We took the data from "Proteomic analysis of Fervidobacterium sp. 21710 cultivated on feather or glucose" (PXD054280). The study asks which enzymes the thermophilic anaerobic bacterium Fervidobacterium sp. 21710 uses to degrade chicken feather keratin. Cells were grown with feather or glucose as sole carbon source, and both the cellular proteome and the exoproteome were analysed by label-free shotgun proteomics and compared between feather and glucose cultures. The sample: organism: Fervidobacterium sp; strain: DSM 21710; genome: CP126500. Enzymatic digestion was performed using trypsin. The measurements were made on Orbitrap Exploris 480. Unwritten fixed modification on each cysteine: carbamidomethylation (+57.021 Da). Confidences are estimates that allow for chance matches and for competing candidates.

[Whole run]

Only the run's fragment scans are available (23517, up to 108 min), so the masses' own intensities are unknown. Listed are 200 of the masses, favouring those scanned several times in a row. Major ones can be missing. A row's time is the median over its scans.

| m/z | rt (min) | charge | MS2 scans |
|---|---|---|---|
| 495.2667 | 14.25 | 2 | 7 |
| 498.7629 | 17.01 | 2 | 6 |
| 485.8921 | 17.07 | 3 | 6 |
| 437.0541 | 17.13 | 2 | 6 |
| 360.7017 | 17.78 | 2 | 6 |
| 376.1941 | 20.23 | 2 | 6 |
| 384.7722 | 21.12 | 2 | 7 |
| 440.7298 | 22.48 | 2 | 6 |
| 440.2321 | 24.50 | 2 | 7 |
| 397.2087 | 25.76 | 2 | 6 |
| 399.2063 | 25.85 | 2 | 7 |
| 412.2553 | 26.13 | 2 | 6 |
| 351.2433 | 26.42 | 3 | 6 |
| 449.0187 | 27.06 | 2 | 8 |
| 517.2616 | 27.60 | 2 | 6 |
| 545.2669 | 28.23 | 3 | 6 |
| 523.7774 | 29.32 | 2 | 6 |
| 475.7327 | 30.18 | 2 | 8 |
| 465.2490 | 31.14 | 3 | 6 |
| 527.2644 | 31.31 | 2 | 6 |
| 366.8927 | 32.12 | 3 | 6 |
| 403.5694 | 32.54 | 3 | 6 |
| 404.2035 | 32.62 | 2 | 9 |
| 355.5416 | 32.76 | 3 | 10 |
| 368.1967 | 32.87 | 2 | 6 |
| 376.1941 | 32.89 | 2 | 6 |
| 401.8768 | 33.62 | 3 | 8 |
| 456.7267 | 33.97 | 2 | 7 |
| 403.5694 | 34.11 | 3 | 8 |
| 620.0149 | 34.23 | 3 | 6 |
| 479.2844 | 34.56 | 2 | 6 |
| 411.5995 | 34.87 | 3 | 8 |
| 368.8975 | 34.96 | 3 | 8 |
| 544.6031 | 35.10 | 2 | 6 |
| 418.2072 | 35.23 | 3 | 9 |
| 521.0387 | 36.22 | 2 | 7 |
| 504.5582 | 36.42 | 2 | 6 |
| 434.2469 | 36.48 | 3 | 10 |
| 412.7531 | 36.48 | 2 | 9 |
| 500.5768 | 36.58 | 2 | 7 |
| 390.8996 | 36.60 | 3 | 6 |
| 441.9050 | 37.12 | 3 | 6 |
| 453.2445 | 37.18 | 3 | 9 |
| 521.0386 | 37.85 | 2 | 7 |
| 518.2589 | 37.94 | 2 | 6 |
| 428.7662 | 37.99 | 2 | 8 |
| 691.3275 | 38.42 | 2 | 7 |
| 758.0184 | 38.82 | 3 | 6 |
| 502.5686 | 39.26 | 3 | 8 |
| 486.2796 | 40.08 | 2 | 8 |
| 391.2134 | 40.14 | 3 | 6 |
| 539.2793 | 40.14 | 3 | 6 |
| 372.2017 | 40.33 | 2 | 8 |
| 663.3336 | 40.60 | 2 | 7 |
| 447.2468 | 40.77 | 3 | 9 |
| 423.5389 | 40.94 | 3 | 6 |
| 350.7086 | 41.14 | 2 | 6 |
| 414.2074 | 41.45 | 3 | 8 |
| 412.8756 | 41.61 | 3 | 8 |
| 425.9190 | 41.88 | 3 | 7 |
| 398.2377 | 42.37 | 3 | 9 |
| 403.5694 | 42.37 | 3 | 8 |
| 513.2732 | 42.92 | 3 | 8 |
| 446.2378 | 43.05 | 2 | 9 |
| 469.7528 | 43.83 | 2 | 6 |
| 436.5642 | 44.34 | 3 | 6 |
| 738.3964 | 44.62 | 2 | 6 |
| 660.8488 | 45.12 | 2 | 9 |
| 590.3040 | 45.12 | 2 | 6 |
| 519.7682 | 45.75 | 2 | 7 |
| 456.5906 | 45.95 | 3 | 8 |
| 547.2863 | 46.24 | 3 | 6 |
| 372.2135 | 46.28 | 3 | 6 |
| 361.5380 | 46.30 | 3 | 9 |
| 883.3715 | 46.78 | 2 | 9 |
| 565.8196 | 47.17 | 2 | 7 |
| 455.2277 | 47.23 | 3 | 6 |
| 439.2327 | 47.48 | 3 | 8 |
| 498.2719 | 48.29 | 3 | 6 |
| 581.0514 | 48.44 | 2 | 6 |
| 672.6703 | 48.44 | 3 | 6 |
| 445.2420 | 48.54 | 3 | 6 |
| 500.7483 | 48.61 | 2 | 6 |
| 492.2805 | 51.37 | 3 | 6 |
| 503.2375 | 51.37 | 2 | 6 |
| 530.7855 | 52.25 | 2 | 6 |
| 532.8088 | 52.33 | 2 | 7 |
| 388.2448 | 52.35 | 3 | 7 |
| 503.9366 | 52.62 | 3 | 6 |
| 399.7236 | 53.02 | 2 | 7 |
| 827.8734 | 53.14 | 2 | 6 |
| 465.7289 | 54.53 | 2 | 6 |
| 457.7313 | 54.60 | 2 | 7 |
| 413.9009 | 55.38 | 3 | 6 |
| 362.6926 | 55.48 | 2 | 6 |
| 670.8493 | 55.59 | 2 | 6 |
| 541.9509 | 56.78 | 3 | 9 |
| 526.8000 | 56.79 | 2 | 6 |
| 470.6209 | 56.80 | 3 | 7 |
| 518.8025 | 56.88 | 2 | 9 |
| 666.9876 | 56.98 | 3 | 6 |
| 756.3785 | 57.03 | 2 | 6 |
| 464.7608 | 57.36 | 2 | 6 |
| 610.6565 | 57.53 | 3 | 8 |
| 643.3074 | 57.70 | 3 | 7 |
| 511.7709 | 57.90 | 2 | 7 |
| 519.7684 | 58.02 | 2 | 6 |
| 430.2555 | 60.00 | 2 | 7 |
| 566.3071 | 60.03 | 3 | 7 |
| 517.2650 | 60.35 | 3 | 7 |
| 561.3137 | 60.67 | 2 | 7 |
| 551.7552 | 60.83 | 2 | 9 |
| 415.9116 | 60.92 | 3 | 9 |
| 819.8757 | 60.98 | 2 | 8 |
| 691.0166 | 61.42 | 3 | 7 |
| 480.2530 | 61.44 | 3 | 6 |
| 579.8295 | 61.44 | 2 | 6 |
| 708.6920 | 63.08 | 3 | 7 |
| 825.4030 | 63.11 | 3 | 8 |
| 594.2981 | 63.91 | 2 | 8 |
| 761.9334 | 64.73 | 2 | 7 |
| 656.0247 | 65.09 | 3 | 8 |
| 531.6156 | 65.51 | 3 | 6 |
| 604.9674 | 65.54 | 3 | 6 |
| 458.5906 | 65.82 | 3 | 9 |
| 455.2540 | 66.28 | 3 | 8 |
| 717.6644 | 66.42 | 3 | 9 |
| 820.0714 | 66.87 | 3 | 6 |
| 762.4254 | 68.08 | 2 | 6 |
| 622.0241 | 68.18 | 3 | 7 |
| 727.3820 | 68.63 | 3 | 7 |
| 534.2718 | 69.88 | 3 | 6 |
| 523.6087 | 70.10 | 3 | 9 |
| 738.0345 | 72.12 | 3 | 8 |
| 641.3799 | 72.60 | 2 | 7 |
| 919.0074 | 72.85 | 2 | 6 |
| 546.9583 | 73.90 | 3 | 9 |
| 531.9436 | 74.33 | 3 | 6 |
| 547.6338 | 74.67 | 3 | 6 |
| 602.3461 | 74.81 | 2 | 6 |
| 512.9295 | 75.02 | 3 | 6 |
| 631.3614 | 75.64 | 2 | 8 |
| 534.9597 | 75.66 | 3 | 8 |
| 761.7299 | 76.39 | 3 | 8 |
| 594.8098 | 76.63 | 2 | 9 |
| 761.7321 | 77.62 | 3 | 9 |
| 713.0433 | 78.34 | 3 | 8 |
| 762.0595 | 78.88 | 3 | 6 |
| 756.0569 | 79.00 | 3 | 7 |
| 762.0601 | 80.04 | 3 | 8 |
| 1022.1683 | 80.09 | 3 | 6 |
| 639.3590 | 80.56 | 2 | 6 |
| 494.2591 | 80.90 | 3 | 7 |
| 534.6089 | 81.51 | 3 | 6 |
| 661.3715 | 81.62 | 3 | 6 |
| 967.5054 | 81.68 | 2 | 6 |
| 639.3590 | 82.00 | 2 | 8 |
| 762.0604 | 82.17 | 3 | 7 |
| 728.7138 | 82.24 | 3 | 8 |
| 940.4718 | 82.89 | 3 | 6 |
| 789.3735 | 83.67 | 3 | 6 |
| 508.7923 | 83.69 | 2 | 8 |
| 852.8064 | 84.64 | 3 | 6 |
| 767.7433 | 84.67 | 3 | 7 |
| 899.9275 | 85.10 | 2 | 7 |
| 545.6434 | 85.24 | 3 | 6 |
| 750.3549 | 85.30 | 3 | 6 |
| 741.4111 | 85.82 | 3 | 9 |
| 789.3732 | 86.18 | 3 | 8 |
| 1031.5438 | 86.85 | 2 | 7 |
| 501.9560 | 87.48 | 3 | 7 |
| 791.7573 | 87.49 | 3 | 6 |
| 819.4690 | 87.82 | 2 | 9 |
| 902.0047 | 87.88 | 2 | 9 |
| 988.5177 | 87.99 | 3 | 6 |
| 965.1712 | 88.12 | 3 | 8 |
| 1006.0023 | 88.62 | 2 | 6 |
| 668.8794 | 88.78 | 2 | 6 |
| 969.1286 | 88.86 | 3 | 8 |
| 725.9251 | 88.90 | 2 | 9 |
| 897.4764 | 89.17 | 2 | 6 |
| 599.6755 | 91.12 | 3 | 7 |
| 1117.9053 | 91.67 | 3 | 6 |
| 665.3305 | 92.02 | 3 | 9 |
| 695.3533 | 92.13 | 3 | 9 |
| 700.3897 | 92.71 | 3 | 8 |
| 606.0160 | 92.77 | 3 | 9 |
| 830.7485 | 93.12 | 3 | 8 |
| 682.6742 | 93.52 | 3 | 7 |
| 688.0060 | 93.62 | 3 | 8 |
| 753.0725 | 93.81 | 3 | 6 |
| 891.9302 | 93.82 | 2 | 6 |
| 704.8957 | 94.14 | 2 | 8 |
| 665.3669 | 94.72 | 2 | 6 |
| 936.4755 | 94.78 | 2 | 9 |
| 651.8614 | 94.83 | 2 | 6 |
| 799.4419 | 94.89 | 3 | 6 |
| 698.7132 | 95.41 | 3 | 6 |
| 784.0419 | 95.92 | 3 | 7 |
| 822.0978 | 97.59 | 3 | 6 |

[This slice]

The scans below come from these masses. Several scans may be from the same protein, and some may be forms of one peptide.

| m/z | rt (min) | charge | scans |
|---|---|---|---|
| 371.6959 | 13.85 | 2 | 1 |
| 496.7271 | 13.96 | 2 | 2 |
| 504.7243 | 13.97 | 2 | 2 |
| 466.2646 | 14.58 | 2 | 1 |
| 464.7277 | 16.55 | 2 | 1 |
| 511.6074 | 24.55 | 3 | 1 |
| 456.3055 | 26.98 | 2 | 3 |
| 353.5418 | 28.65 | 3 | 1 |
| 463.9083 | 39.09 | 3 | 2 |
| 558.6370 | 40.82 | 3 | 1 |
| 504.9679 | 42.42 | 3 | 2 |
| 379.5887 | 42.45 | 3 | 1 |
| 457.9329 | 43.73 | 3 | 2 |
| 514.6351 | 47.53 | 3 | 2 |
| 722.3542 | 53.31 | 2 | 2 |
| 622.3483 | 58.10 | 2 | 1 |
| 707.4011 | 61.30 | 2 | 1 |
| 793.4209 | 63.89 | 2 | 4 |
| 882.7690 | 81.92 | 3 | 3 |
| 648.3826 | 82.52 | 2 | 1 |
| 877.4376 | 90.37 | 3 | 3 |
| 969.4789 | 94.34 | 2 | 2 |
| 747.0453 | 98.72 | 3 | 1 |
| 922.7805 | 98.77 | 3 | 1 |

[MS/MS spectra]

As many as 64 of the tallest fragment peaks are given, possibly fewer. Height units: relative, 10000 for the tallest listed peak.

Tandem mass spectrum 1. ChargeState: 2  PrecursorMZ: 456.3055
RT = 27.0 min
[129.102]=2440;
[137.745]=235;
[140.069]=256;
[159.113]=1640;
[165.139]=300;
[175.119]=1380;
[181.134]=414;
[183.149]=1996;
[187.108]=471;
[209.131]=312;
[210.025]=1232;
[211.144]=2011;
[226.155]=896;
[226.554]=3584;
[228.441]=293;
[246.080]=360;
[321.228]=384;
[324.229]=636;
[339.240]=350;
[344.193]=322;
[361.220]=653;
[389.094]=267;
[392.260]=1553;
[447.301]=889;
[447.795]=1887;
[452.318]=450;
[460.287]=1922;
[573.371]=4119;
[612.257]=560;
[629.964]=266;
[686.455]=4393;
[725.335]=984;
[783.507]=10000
Annotated peaks: 783.507 y7, 686.455 y6, 573.371 y5, 211.144 int(PL), 183.149 int(PL-28), 460.287 y4, 447.795 parent-17^2, 159.113 int(VS-28), 392.260 y7^2, 175.119 y1, 226.155 b2, 447.301 parent-18^2, 361.220 y3, 324.229 int(PLL), 187.108 int(VS), 452.318 b4, 321.228 b3-18, 339.240 b3, 344.193 y3-17, 209.131 b2-17
Proposed sequence: KPLLVSVR
Confidence: 99%

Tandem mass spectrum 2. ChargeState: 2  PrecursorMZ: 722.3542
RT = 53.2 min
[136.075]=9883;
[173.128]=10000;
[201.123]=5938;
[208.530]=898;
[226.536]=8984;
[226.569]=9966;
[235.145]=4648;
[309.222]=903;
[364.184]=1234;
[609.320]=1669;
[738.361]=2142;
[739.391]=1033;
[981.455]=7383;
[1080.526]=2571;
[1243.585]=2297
Annotated peaks: 173.128 a2, 136.075 imm Y, 981.455 y8, 201.123 b2, 1080.526 y9, 1243.585 y10, 738.361 y6, 609.320 y5, 364.184 b3
Proposed sequence: SIYVNEEEGYLK
Confidence: 90%

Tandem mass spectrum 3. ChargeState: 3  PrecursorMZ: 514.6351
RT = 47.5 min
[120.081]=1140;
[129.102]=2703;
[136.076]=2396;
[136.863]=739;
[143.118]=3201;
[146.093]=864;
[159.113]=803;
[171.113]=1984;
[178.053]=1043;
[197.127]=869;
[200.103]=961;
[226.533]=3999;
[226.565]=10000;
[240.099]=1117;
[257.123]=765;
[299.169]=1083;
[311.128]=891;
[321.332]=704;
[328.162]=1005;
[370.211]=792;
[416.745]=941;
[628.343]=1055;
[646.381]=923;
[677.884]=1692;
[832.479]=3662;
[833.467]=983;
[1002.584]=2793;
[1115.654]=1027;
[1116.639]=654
Annotated peaks: 832.479 y7, 143.118 a2, 1002.584 y9, 129.102 y1-18, 171.113 b2, 677.884 y12-17^2, 299.169 b3, 1115.654 y10, 328.162 int(AQQ), 416.745 y7^2, 646.381 y5, 370.211 int(QQI)
Proposed sequence: VAQQIGISVEELKK
Confidence: 90%

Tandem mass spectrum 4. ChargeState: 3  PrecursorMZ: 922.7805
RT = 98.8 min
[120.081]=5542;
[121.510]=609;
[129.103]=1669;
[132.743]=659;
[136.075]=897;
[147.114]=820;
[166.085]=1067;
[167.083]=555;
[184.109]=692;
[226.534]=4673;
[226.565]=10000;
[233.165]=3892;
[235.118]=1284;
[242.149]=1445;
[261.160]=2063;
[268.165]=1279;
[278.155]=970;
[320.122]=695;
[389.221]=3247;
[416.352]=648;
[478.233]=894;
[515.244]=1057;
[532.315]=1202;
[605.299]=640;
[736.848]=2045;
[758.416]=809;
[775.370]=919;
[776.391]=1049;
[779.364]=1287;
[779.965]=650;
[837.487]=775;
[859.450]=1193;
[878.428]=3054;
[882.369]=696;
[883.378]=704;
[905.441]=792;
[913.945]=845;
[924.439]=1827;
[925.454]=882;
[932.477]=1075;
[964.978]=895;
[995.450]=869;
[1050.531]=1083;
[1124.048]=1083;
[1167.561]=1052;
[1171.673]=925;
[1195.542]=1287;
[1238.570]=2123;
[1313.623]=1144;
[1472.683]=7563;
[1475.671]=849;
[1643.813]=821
Annotated peaks: 1472.683 y13, 120.081 imm F, 233.165 a2, 389.221 b3, 878.428 y16^2, 1238.570 y11, 261.160 b2, 736.848 y13^2, 129.103 y1-18, 242.149 int(LQ), 235.118 int(PH), 268.165 int(GIP), 1124.048 y21^2, 776.391 y7, 278.155 y2, 478.233 y4, 913.945 y17^2, 147.114 y1, 905.441 y8, 320.122 int(FGD)
Proposed sequence: FLQMFGDTALGIPHADFENALAEMK
Confidence: 99%

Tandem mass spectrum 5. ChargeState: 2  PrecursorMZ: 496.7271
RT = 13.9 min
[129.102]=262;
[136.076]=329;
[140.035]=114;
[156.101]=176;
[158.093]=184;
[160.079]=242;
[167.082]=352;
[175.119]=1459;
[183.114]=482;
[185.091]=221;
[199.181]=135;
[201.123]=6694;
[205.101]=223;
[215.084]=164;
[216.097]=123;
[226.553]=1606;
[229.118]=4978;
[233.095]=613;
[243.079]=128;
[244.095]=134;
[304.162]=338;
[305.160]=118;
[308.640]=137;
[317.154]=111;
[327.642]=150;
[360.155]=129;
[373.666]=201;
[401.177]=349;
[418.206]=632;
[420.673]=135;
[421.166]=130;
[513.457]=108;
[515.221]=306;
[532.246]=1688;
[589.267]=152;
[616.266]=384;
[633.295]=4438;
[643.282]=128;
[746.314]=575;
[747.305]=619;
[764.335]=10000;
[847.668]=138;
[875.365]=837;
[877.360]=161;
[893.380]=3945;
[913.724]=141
Annotated peaks: 764.335 y6, 201.123 a2, 229.118 b2, 633.295 y5, 893.380 y7, 532.246 y4, 175.119 y1, 875.365 y7-18, 418.206 y3, 747.305 y6-17, 233.095 int(MT), 616.266 y5-17, 401.177 y3-17, 304.162 y2, 515.221 y4-17, 205.101 int(MT-28), 373.666 y6-18^2, 158.093 y1-17, 215.084 int(MT-18), 308.640 y5-17^2, 244.095 int(NE), 360.155 b3, 216.097 int(TN), 317.154 y5^2
Proposed sequence: VEMTNNER
Confidence: 99%

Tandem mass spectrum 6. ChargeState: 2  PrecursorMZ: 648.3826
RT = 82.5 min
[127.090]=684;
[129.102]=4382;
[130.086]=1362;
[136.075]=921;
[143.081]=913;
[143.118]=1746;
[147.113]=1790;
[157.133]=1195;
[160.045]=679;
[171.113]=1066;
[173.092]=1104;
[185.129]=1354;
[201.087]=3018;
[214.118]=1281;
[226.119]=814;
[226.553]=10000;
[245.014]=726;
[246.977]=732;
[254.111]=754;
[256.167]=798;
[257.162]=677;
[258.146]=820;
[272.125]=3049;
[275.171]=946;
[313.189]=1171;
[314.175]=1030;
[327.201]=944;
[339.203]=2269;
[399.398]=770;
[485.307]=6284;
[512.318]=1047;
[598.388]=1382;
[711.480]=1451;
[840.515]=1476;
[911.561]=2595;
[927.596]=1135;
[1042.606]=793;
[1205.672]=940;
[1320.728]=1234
Annotated peaks: 485.307 y4, 129.102 y1-18, 272.125 b3, 201.087 b2, 911.561 y8, 339.203 int(PLQ), 147.113 y1, 840.515 y7, 711.480 y6, 598.388 y5, 130.086 y1-17, 173.092 a2, 275.171 y2, 327.201 int(AALA), 258.146 y2-17, 256.167 int(AAL), 254.111 b3-18, 257.162 y2-18
Proposed sequence: EAALAELLPLQK
Confidence: 99%

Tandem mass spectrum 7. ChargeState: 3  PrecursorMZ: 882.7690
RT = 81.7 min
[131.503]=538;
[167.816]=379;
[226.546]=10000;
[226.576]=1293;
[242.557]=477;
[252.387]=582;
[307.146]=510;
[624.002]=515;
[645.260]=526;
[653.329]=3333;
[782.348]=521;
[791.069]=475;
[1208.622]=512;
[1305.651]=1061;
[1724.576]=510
Annotated peaks: 653.329 y12^2, 1305.651 y12, 1208.622 y11, 307.146 y2
Proposed sequence: GANLAEM[Oxidation]TNAGVPVPPGFTISAEVCK
Confidence: 60%

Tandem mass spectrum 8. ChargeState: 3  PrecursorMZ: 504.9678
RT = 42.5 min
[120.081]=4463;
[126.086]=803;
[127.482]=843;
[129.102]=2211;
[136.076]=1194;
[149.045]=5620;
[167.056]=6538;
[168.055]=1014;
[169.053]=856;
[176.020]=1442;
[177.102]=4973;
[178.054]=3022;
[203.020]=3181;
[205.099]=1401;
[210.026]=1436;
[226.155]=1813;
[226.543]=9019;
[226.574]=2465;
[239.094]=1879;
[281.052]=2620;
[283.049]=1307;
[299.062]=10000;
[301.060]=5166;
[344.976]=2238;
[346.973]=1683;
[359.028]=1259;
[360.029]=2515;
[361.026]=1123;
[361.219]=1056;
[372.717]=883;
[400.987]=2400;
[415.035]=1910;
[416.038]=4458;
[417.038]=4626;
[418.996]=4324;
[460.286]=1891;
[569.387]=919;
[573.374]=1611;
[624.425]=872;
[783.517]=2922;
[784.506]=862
Compared with scan 1, this peptide measures about 601.29 Da heavier. The peaks in common include scan 1's y3, y4, y5 and y7.
Annotated peaks: 177.102 a2, 120.081 imm F, 783.517 y7, 460.286 y4, 573.374 y5, 205.099 b2, 361.219 y3
Proposed sequence: GFGDPKKPLLVSVR
Confidence: 90%

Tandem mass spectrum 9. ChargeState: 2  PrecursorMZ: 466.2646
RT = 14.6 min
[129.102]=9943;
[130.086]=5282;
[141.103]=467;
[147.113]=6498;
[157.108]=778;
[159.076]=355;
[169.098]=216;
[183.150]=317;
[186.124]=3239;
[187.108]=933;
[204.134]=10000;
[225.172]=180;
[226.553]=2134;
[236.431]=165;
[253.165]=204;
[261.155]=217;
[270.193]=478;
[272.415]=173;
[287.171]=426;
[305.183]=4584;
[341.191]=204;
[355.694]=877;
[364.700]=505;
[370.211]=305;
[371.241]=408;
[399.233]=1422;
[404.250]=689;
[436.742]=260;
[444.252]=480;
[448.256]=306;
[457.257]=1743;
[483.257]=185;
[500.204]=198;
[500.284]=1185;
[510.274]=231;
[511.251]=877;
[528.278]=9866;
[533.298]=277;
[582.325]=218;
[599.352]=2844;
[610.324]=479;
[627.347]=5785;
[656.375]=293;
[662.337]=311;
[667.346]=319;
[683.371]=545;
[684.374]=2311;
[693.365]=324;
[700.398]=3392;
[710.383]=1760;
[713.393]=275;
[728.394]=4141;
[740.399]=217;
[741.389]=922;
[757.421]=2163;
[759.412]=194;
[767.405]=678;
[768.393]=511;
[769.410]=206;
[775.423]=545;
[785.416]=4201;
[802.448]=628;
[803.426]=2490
Annotated peaks: 204.134 y2, 129.102 y1-18, 528.278 b4, 147.113 y1, 627.347 b5, 130.086 y1-17, 305.183 y3, 785.416 b7, 728.394 b6, 700.398 a6, 186.124 y2-18, 599.352 a5, 757.421 a7, 710.383 b6-18, 457.257 parent-18^2, 399.233 b3, 500.284 a4, 187.108 y2-17, 355.694 b6-18^2, 511.251 b4-17, 404.250 y4, 767.405 b7-18, 775.423 y7, 768.393 b7-17, 364.700 b6^2, 610.324 b5-17, 270.193 b2, 287.171 y3-18, 371.241 a3, 159.076 int(TG), 662.337 y6, 533.298 y5, 253.165 b2-17
Proposed sequence: RLEEVTGK
Confidence: 99%

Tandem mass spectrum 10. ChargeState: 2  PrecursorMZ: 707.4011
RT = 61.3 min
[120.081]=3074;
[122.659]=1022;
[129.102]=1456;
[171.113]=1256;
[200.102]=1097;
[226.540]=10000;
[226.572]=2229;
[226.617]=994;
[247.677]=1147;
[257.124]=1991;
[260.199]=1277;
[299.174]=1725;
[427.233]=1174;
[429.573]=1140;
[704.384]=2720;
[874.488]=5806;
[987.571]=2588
Against scan 3, this peptide measures about 128.10 Da lighter. Shared peaks include scan 3's b2 and b3. Moved by the same mass: scan 3's y7 to 704.384 (y6 here), y9 to 874.488 (y8 here), y10 to 987.571 (y9 here).
Annotated peaks: 874.488 y8, 704.384 y6, 987.571 y9, 257.124 int(QQ), 299.174 b3, 129.102 y1-18, 260.199 y2, 171.113 b2, 427.233 b4, 200.102 int(AQ)
Proposed sequence: VAQQIGISVEELK
Confidence: 99%

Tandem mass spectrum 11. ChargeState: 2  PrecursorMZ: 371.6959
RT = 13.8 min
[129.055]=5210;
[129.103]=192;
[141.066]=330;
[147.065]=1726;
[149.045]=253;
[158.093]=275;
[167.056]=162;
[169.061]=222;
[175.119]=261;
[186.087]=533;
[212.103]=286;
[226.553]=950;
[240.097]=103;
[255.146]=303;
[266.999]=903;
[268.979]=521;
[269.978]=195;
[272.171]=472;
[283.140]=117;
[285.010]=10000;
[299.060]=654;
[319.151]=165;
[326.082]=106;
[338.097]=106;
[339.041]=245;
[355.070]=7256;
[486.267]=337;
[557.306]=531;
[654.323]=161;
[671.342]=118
Annotated peaks: 186.087 b2, 557.306 y5, 272.171 y2, 486.267 y4, 255.146 y2-17, 158.093 a2, 175.119 y1, 169.061 b2-17, 654.323 y6-17, 671.342 y6, 240.097 b3-17
Proposed sequence: ANADVPR
Confidence: 90%

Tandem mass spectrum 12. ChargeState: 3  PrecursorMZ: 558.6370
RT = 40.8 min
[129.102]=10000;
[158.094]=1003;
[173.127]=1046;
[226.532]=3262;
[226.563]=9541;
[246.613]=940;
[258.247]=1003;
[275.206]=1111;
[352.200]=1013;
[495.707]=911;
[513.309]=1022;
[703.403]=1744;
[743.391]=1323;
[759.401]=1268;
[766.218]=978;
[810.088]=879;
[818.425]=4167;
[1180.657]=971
Annotated peaks: 129.102 a2, 818.425 y7, 703.403 y6, 743.391 b7, 759.401 y13^2, 275.206 y2, 513.309 b5, 352.200 y6^2
Proposed sequence: GVKLDTELDAEDLKK
Confidence: 90%

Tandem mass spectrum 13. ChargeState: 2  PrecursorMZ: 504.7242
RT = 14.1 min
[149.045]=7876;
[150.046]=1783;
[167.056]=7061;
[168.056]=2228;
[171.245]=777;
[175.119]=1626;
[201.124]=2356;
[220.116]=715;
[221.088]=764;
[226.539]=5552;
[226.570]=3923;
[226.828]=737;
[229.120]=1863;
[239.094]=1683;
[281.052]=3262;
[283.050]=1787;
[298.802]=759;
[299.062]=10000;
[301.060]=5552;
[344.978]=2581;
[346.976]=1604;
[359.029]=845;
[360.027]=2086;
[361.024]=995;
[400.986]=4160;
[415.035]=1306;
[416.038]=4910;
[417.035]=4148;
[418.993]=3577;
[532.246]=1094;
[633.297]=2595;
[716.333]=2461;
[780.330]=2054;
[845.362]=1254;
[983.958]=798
Compared with scan 5, the neutral mass is about 15.99 Da heavier. The peaks in common include that scan's b2, y1, y4 and y5. Moved by the same mass: scan 5's y6 to 780.330.
Annotated peaks: 633.297 y5, 716.333 y6-64, 201.124 a2, 780.330 y6, 229.120 b2, 175.119 y1, 532.246 y4
Proposed sequence: VEM[Oxidation]TNNER
Confidence: 80%

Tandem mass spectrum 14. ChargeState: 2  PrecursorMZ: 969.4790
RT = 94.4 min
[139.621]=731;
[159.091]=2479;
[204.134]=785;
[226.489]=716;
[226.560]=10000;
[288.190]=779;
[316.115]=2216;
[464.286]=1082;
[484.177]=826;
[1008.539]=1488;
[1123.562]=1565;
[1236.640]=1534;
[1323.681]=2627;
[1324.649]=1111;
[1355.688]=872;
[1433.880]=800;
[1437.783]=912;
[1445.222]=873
Annotated peaks: 1323.681 y13, 159.091 imm W, 316.115 b3, 1123.562 y11, 1236.640 y12, 1008.539 y10, 464.286 y4, 484.177 b4-18, 204.134 y2
Proposed sequence: EGEWLSIDGTTGEVFLGK
Confidence: 90%

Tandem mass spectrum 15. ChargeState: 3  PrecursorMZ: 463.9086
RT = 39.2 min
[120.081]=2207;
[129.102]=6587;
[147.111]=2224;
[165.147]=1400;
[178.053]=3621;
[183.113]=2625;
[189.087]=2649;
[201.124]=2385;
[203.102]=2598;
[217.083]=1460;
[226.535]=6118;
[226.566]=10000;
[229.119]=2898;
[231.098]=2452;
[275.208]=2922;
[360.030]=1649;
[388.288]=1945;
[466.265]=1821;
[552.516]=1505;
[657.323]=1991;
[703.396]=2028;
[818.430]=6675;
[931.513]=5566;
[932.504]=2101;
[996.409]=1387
Against scan 12, the neutral mass is about 284.19 Da lighter. Recurring here: that scan's y2, y6 and y7. Shifted by that mass: scan 12's b5 to 229.119 (b2 here).
Annotated peaks: 818.430 y7, 129.102 y1-18, 931.513 y8, 275.208 y2, 229.119 b2, 201.124 a2, 147.111 y1, 703.396 y6, 388.288 y3, 466.265 y8^2
Proposed sequence: LDTELDAEDLKK
Confidence: 99%

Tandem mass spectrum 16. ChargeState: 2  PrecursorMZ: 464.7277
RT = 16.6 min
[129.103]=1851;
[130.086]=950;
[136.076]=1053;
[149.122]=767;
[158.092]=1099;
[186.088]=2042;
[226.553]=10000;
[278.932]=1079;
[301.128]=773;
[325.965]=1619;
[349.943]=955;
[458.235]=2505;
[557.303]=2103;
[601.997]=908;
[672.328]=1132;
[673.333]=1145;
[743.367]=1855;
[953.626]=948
Against scan 11, this peptide measures about 186.06 Da heavier. The peaks in common include that scan's b2. Shifted by that mass: that scan's y2 to 458.235 (y4 here), y4 to 672.328 (y6 here), y5 to 743.367 (y7 here).
Annotated peaks: 458.235 y4, 557.303 y5, 186.088 b2, 743.367 y7, 672.328 y6, 158.092 a2
Proposed sequence: ANADVPRDA
Confidence: 99%

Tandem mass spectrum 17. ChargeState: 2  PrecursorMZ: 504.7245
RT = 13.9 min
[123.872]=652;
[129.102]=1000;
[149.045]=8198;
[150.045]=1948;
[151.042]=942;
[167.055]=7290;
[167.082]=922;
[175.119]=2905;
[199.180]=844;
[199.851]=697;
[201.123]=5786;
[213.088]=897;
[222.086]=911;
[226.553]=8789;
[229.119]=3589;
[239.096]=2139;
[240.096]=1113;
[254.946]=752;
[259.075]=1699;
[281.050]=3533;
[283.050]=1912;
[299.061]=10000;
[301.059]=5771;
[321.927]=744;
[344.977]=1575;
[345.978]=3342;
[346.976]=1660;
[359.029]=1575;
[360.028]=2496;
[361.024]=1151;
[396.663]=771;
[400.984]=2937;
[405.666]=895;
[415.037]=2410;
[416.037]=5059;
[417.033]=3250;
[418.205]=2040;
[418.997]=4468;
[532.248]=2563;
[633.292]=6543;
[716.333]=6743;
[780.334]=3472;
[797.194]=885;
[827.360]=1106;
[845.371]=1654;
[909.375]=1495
Compared with scan 5, the neutral mass is about 15.99 Da heavier. The peaks in common include that scan's b2, y1, y3, y4 and y5. Moved by the same mass: scan 5's y6 to 780.334, y7 to 909.375.
Annotated peaks: 716.333 y6-64, 633.292 y5, 201.123 a2, 229.119 b2, 780.334 y6, 175.119 y1, 532.248 y4, 418.205 y3, 845.371 y7-64, 909.375 y7
Proposed sequence: VEM[Oxidation]TNNER
Confidence: 99%

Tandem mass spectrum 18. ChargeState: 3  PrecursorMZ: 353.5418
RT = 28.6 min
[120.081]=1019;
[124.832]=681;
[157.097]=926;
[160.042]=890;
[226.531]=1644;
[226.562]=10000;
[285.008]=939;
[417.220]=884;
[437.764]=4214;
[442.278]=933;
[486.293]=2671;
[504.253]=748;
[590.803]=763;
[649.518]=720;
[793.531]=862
Annotated peaks: 437.764 y7^2, 486.293 y8^2, 442.278 y4, 157.097 a2, 504.253 b4
Proposed sequence: SPYRIPVAR
Confidence: 99%

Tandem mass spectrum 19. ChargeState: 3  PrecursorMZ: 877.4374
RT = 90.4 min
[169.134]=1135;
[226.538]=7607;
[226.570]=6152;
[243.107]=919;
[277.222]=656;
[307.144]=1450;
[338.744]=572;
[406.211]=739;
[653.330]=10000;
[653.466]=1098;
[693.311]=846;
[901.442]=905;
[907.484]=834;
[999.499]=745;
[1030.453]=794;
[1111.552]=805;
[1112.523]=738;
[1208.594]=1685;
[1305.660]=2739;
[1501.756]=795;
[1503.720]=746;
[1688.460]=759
Annotated peaks: 653.330 y12^2, 1305.660 y12, 1208.594 y11, 307.144 y2, 243.107 b3, 693.311 y6, 1111.552 y10, 1501.756 y14, 1030.453 b11, 406.211 y3, 1112.523 b12-17
Proposed sequence: GANLAEMTNAGVPVPPGFTISAEVCK
Confidence: 90%

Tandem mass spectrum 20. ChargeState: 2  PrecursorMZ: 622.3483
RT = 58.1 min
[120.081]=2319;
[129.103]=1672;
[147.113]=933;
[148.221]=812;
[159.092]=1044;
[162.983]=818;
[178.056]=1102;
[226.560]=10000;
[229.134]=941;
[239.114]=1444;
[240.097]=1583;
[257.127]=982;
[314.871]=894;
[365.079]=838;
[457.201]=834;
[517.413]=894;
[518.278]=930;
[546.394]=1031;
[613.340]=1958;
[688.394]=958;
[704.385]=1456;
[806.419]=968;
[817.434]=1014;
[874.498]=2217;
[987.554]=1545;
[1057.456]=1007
Compared with scan 10, this peptide measures about 170.11 Da lighter. The peaks in common include that scan's y6, y8 and y9. Moved by the same mass: scan 10's b4 to 257.127 (b2 here).
Annotated peaks: 874.498 y8, 613.340 parent-18^2, 129.103 y1-18, 240.097 b2-17, 987.554 y9, 704.385 y6, 239.114 b2-18, 257.127 b2, 229.134 a2, 147.113 y1, 518.278 y4
Proposed sequence: QQIGISVEELK
Confidence: 99%

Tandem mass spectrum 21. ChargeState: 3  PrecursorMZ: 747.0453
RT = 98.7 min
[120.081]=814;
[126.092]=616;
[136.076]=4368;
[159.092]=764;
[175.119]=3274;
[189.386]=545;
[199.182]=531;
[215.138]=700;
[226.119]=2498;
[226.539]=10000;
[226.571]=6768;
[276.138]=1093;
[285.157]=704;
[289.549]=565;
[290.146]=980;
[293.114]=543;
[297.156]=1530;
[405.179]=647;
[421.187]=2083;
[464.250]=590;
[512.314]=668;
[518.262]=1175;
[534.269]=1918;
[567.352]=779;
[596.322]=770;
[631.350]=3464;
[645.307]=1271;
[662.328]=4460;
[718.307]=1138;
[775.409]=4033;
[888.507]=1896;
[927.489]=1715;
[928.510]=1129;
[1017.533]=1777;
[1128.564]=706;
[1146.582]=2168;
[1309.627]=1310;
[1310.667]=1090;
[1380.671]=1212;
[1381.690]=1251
Annotated peaks: 662.328 y5, 136.076 imm Y, 775.409 y6, 175.119 y1, 226.119 int(PQ), 1146.582 y9, 421.187 y3, 534.269 y4, 1017.533 y8, 297.156 int(PQA), 645.307 y5-17, 1380.671 y11, 718.307 int(PQAYEE), 290.146 y2, 1128.564 y9-18, 293.114 int(YE)
Proposed sequence: MKEMIPQAYEELIQIMDR via the M+1 peak
Confidence: 90%

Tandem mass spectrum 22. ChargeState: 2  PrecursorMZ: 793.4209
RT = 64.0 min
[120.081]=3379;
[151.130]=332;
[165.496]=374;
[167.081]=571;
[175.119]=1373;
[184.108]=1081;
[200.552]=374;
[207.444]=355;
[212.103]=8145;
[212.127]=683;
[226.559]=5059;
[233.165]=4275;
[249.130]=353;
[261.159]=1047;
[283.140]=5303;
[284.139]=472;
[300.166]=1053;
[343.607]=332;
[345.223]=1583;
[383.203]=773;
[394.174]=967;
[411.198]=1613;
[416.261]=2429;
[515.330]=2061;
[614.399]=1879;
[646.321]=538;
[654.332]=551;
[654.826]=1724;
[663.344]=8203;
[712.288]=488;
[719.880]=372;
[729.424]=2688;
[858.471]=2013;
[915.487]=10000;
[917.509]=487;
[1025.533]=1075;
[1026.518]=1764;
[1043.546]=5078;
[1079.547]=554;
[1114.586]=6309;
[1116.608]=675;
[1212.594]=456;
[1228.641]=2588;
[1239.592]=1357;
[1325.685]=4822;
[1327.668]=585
Annotated peaks: 915.487 y9, 663.344 y13^2, 212.103 int(PN), 1114.586 y11, 283.140 int(PNA), 1043.546 y10, 1325.685 y13, 233.165 a2, 120.081 imm F, 729.424 y7, 416.261 y4, 515.330 y5, 858.471 y8, 614.399 y6, 1026.518 y10-17, 654.826 y13-17^2, 411.198 int(PNAQ), 345.223 y3, 175.119 y1, 184.108 int(PN-28), 1025.533 y10-18, 261.159 b2, 719.880 y14^2
Proposed sequence: FLPNAQGEDVVAGIR
Confidence: 99%

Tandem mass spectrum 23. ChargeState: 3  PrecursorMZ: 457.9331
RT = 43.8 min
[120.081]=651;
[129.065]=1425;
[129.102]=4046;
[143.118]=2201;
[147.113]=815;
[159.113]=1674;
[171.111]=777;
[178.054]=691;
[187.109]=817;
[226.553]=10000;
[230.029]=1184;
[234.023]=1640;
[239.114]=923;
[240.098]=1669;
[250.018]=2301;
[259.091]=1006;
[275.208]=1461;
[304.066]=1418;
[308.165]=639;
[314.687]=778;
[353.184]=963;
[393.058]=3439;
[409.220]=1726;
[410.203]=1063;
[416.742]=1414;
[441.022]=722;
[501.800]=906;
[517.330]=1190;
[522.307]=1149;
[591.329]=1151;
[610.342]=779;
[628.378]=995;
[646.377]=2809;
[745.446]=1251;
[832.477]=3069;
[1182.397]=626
Compared with scan 20, this peptide measures about 128.10 Da heavier. Recurring here: that scan's y1. Moved by the same mass: scan 20's y4 to 646.377 (y5 here), y6 to 832.477 (y7 here).
Annotated peaks: 129.102 y1-18, 832.477 y7, 646.377 y5, 409.220 b4-18, 240.098 b2-17, 275.208 y2, 416.742 y7^2, 745.446 y6, 517.330 y4, 522.307 b5-18, 410.203 b4-17, 353.184 b3-17, 239.114 b2-18, 501.800 y9^2, 147.113 y1, 314.687 y5-18^2
Proposed sequence: QQIGISVEELKK
Confidence: 99%

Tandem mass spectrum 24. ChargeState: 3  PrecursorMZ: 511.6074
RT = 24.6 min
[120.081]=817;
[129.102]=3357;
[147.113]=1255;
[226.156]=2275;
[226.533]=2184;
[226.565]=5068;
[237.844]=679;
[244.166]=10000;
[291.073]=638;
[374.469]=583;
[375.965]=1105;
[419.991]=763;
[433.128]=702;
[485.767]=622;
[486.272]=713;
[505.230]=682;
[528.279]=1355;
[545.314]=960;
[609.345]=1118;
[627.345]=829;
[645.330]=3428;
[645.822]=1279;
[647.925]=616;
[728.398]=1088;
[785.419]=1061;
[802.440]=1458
Relative to scan 9, the neutral mass is about 601.29 Da heavier. Shared peaks include that scan's b4, b5, b6, b7 and y1.
Annotated peaks: 244.166 y2, 645.330 b12^2, 129.102 y1-18, 226.156 y2-18, 528.279 b4, 147.113 y1, 609.345 b5-18, 728.398 b6, 785.419 b7, 627.345 b5, 120.081 imm F, 486.272 b9^2+i, 485.767 b9^2
Proposed sequence: RLEEVTGKGFGDPK
Confidence: 99%

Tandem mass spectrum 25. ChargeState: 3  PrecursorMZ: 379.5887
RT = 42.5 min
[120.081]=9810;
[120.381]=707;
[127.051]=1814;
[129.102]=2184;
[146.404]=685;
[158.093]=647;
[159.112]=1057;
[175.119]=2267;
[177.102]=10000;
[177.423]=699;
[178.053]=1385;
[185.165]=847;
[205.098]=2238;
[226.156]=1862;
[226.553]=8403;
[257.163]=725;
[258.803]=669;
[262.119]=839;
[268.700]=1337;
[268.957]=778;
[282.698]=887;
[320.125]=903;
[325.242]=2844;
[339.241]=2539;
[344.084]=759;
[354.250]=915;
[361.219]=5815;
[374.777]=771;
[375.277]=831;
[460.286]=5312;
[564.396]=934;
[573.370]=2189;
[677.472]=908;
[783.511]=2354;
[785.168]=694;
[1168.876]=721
Relative to scan 1, this peptide measures about 225.15 Da heavier. The peaks in common include scan 1's y1, y3, y4, y5 and y7. Shifted by that mass: scan 1's b4 to 677.472 (b6 here).
Annotated peaks: 361.219 y3, 460.286 y4, 339.241 b6^2, 783.511 y7, 175.119 y1, 573.370 y5, 226.156 b2, 354.250 b3, 677.472 b6, 282.698 b5^2, 257.163 y2-17, 158.093 y1-17
Proposed sequence: PKKPLLVSVR
Confidence: 99%

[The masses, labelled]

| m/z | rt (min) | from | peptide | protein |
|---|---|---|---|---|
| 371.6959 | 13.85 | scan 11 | ANADVPR | Pyruvate, phosphate dikinase (A0A172T2B7) |
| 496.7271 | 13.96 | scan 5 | VEMTNNER | Pyruvate, phosphate dikinase (A0A172T2B7) |
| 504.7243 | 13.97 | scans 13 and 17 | VEM[Oxidation]TNNER | Pyruvate, phosphate dikinase (A0A172T2B7) |
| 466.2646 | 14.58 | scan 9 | RLEEVTGK | Pyruvate, phosphate dikinase (A0A172T2B7) |
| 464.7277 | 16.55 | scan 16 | ANADVPRDA | Pyruvate, phosphate dikinase (A0A172T2B7) |
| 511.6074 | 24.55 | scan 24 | RLEEVTGKGFGDPK | Pyruvate, phosphate dikinase (A0A172T2B7) |
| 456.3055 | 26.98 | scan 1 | KPLLVSVR | Pyruvate, phosphate dikinase (A0A172T2B7) |
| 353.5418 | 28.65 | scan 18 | SPYRIPVAR | Pyruvate, phosphate dikinase (A0A172T2B7) |
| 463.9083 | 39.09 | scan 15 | LDTELDAEDLKK | Pyruvate, phosphate dikinase (A0A172T2B7) |
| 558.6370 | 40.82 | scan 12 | GVKLDTELDAEDLKK | Pyruvate, phosphate dikinase (A0A172T2B7) |
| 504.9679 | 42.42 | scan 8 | GFGDPKKPLLVSVR | Pyruvate, phosphate dikinase (A0A172T2B7) |
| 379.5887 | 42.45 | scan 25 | PKKPLLVSVR | Pyruvate, phosphate dikinase (A0A172T2B7) |
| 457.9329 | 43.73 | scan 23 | QQIGISVEELKK | a variant or close relative of Pyruvate, phosphate dikinase (A0A172T2B7) |
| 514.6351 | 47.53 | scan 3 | VAQQIGISVEELKK | a variant or close relative of Pyruvate, phosphate dikinase (A0A172T2B7) |
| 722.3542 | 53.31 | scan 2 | SIYVNEEEGYLK | Pyruvate, phosphate dikinase (A0A172T2B7) |
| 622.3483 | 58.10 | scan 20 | QQIGISVEELK | a variant or close relative of Pyruvate, phosphate dikinase (A0A172T2B7) |
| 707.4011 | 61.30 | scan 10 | VAQQIGISVEELK | a variant or close relative of Pyruvate, phosphate dikinase (A0A172T2B7) |
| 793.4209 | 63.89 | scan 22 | FLPNAQGEDVVAGIR | Pyruvate, phosphate dikinase (A0A172T2B7) |
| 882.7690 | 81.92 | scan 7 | GANLAEM[Oxidation]TNAGVPVPPGFTISAEVCK (uncertain) | Pyruvate, phosphate dikinase (A0A172T2B7), if the peptide is right |
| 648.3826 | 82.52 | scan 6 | EAALAELLPLQK | Pyruvate, phosphate dikinase (A0A172T2B7) |
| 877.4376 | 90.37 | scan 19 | GANLAEMTNAGVPVPPGFTISAEVCK | Pyruvate, phosphate dikinase (A0A172T2B7) |
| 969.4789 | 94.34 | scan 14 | EGEWLSIDGTTGEVFLGK | Pyruvate, phosphate dikinase (A0A172T2B7) |
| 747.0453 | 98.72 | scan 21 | MKEMIPQAYEELIQIMDR via the M+1 peak | Pyruvate, phosphate dikinase (A0A172T2B7) |
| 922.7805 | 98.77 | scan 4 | FLQMFGDTALGIPHADFENALAEMK | Pyruvate, phosphate dikinase (A0A172T2B7) |

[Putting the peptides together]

- Scans 1, 2, 3, 4, 5, 6, 8, 9, 10, 11, 12, 14, 15, 16, 17, 18, 19, 20, 21, 22, 23, 24 and 25: 22 peptides of Pyruvate, phosphate dikinase (JM64_02550, A0A172T2B7, Fervidobacterium pennivorans) or of its close relatives. Scans 7 and 13 may belong here too.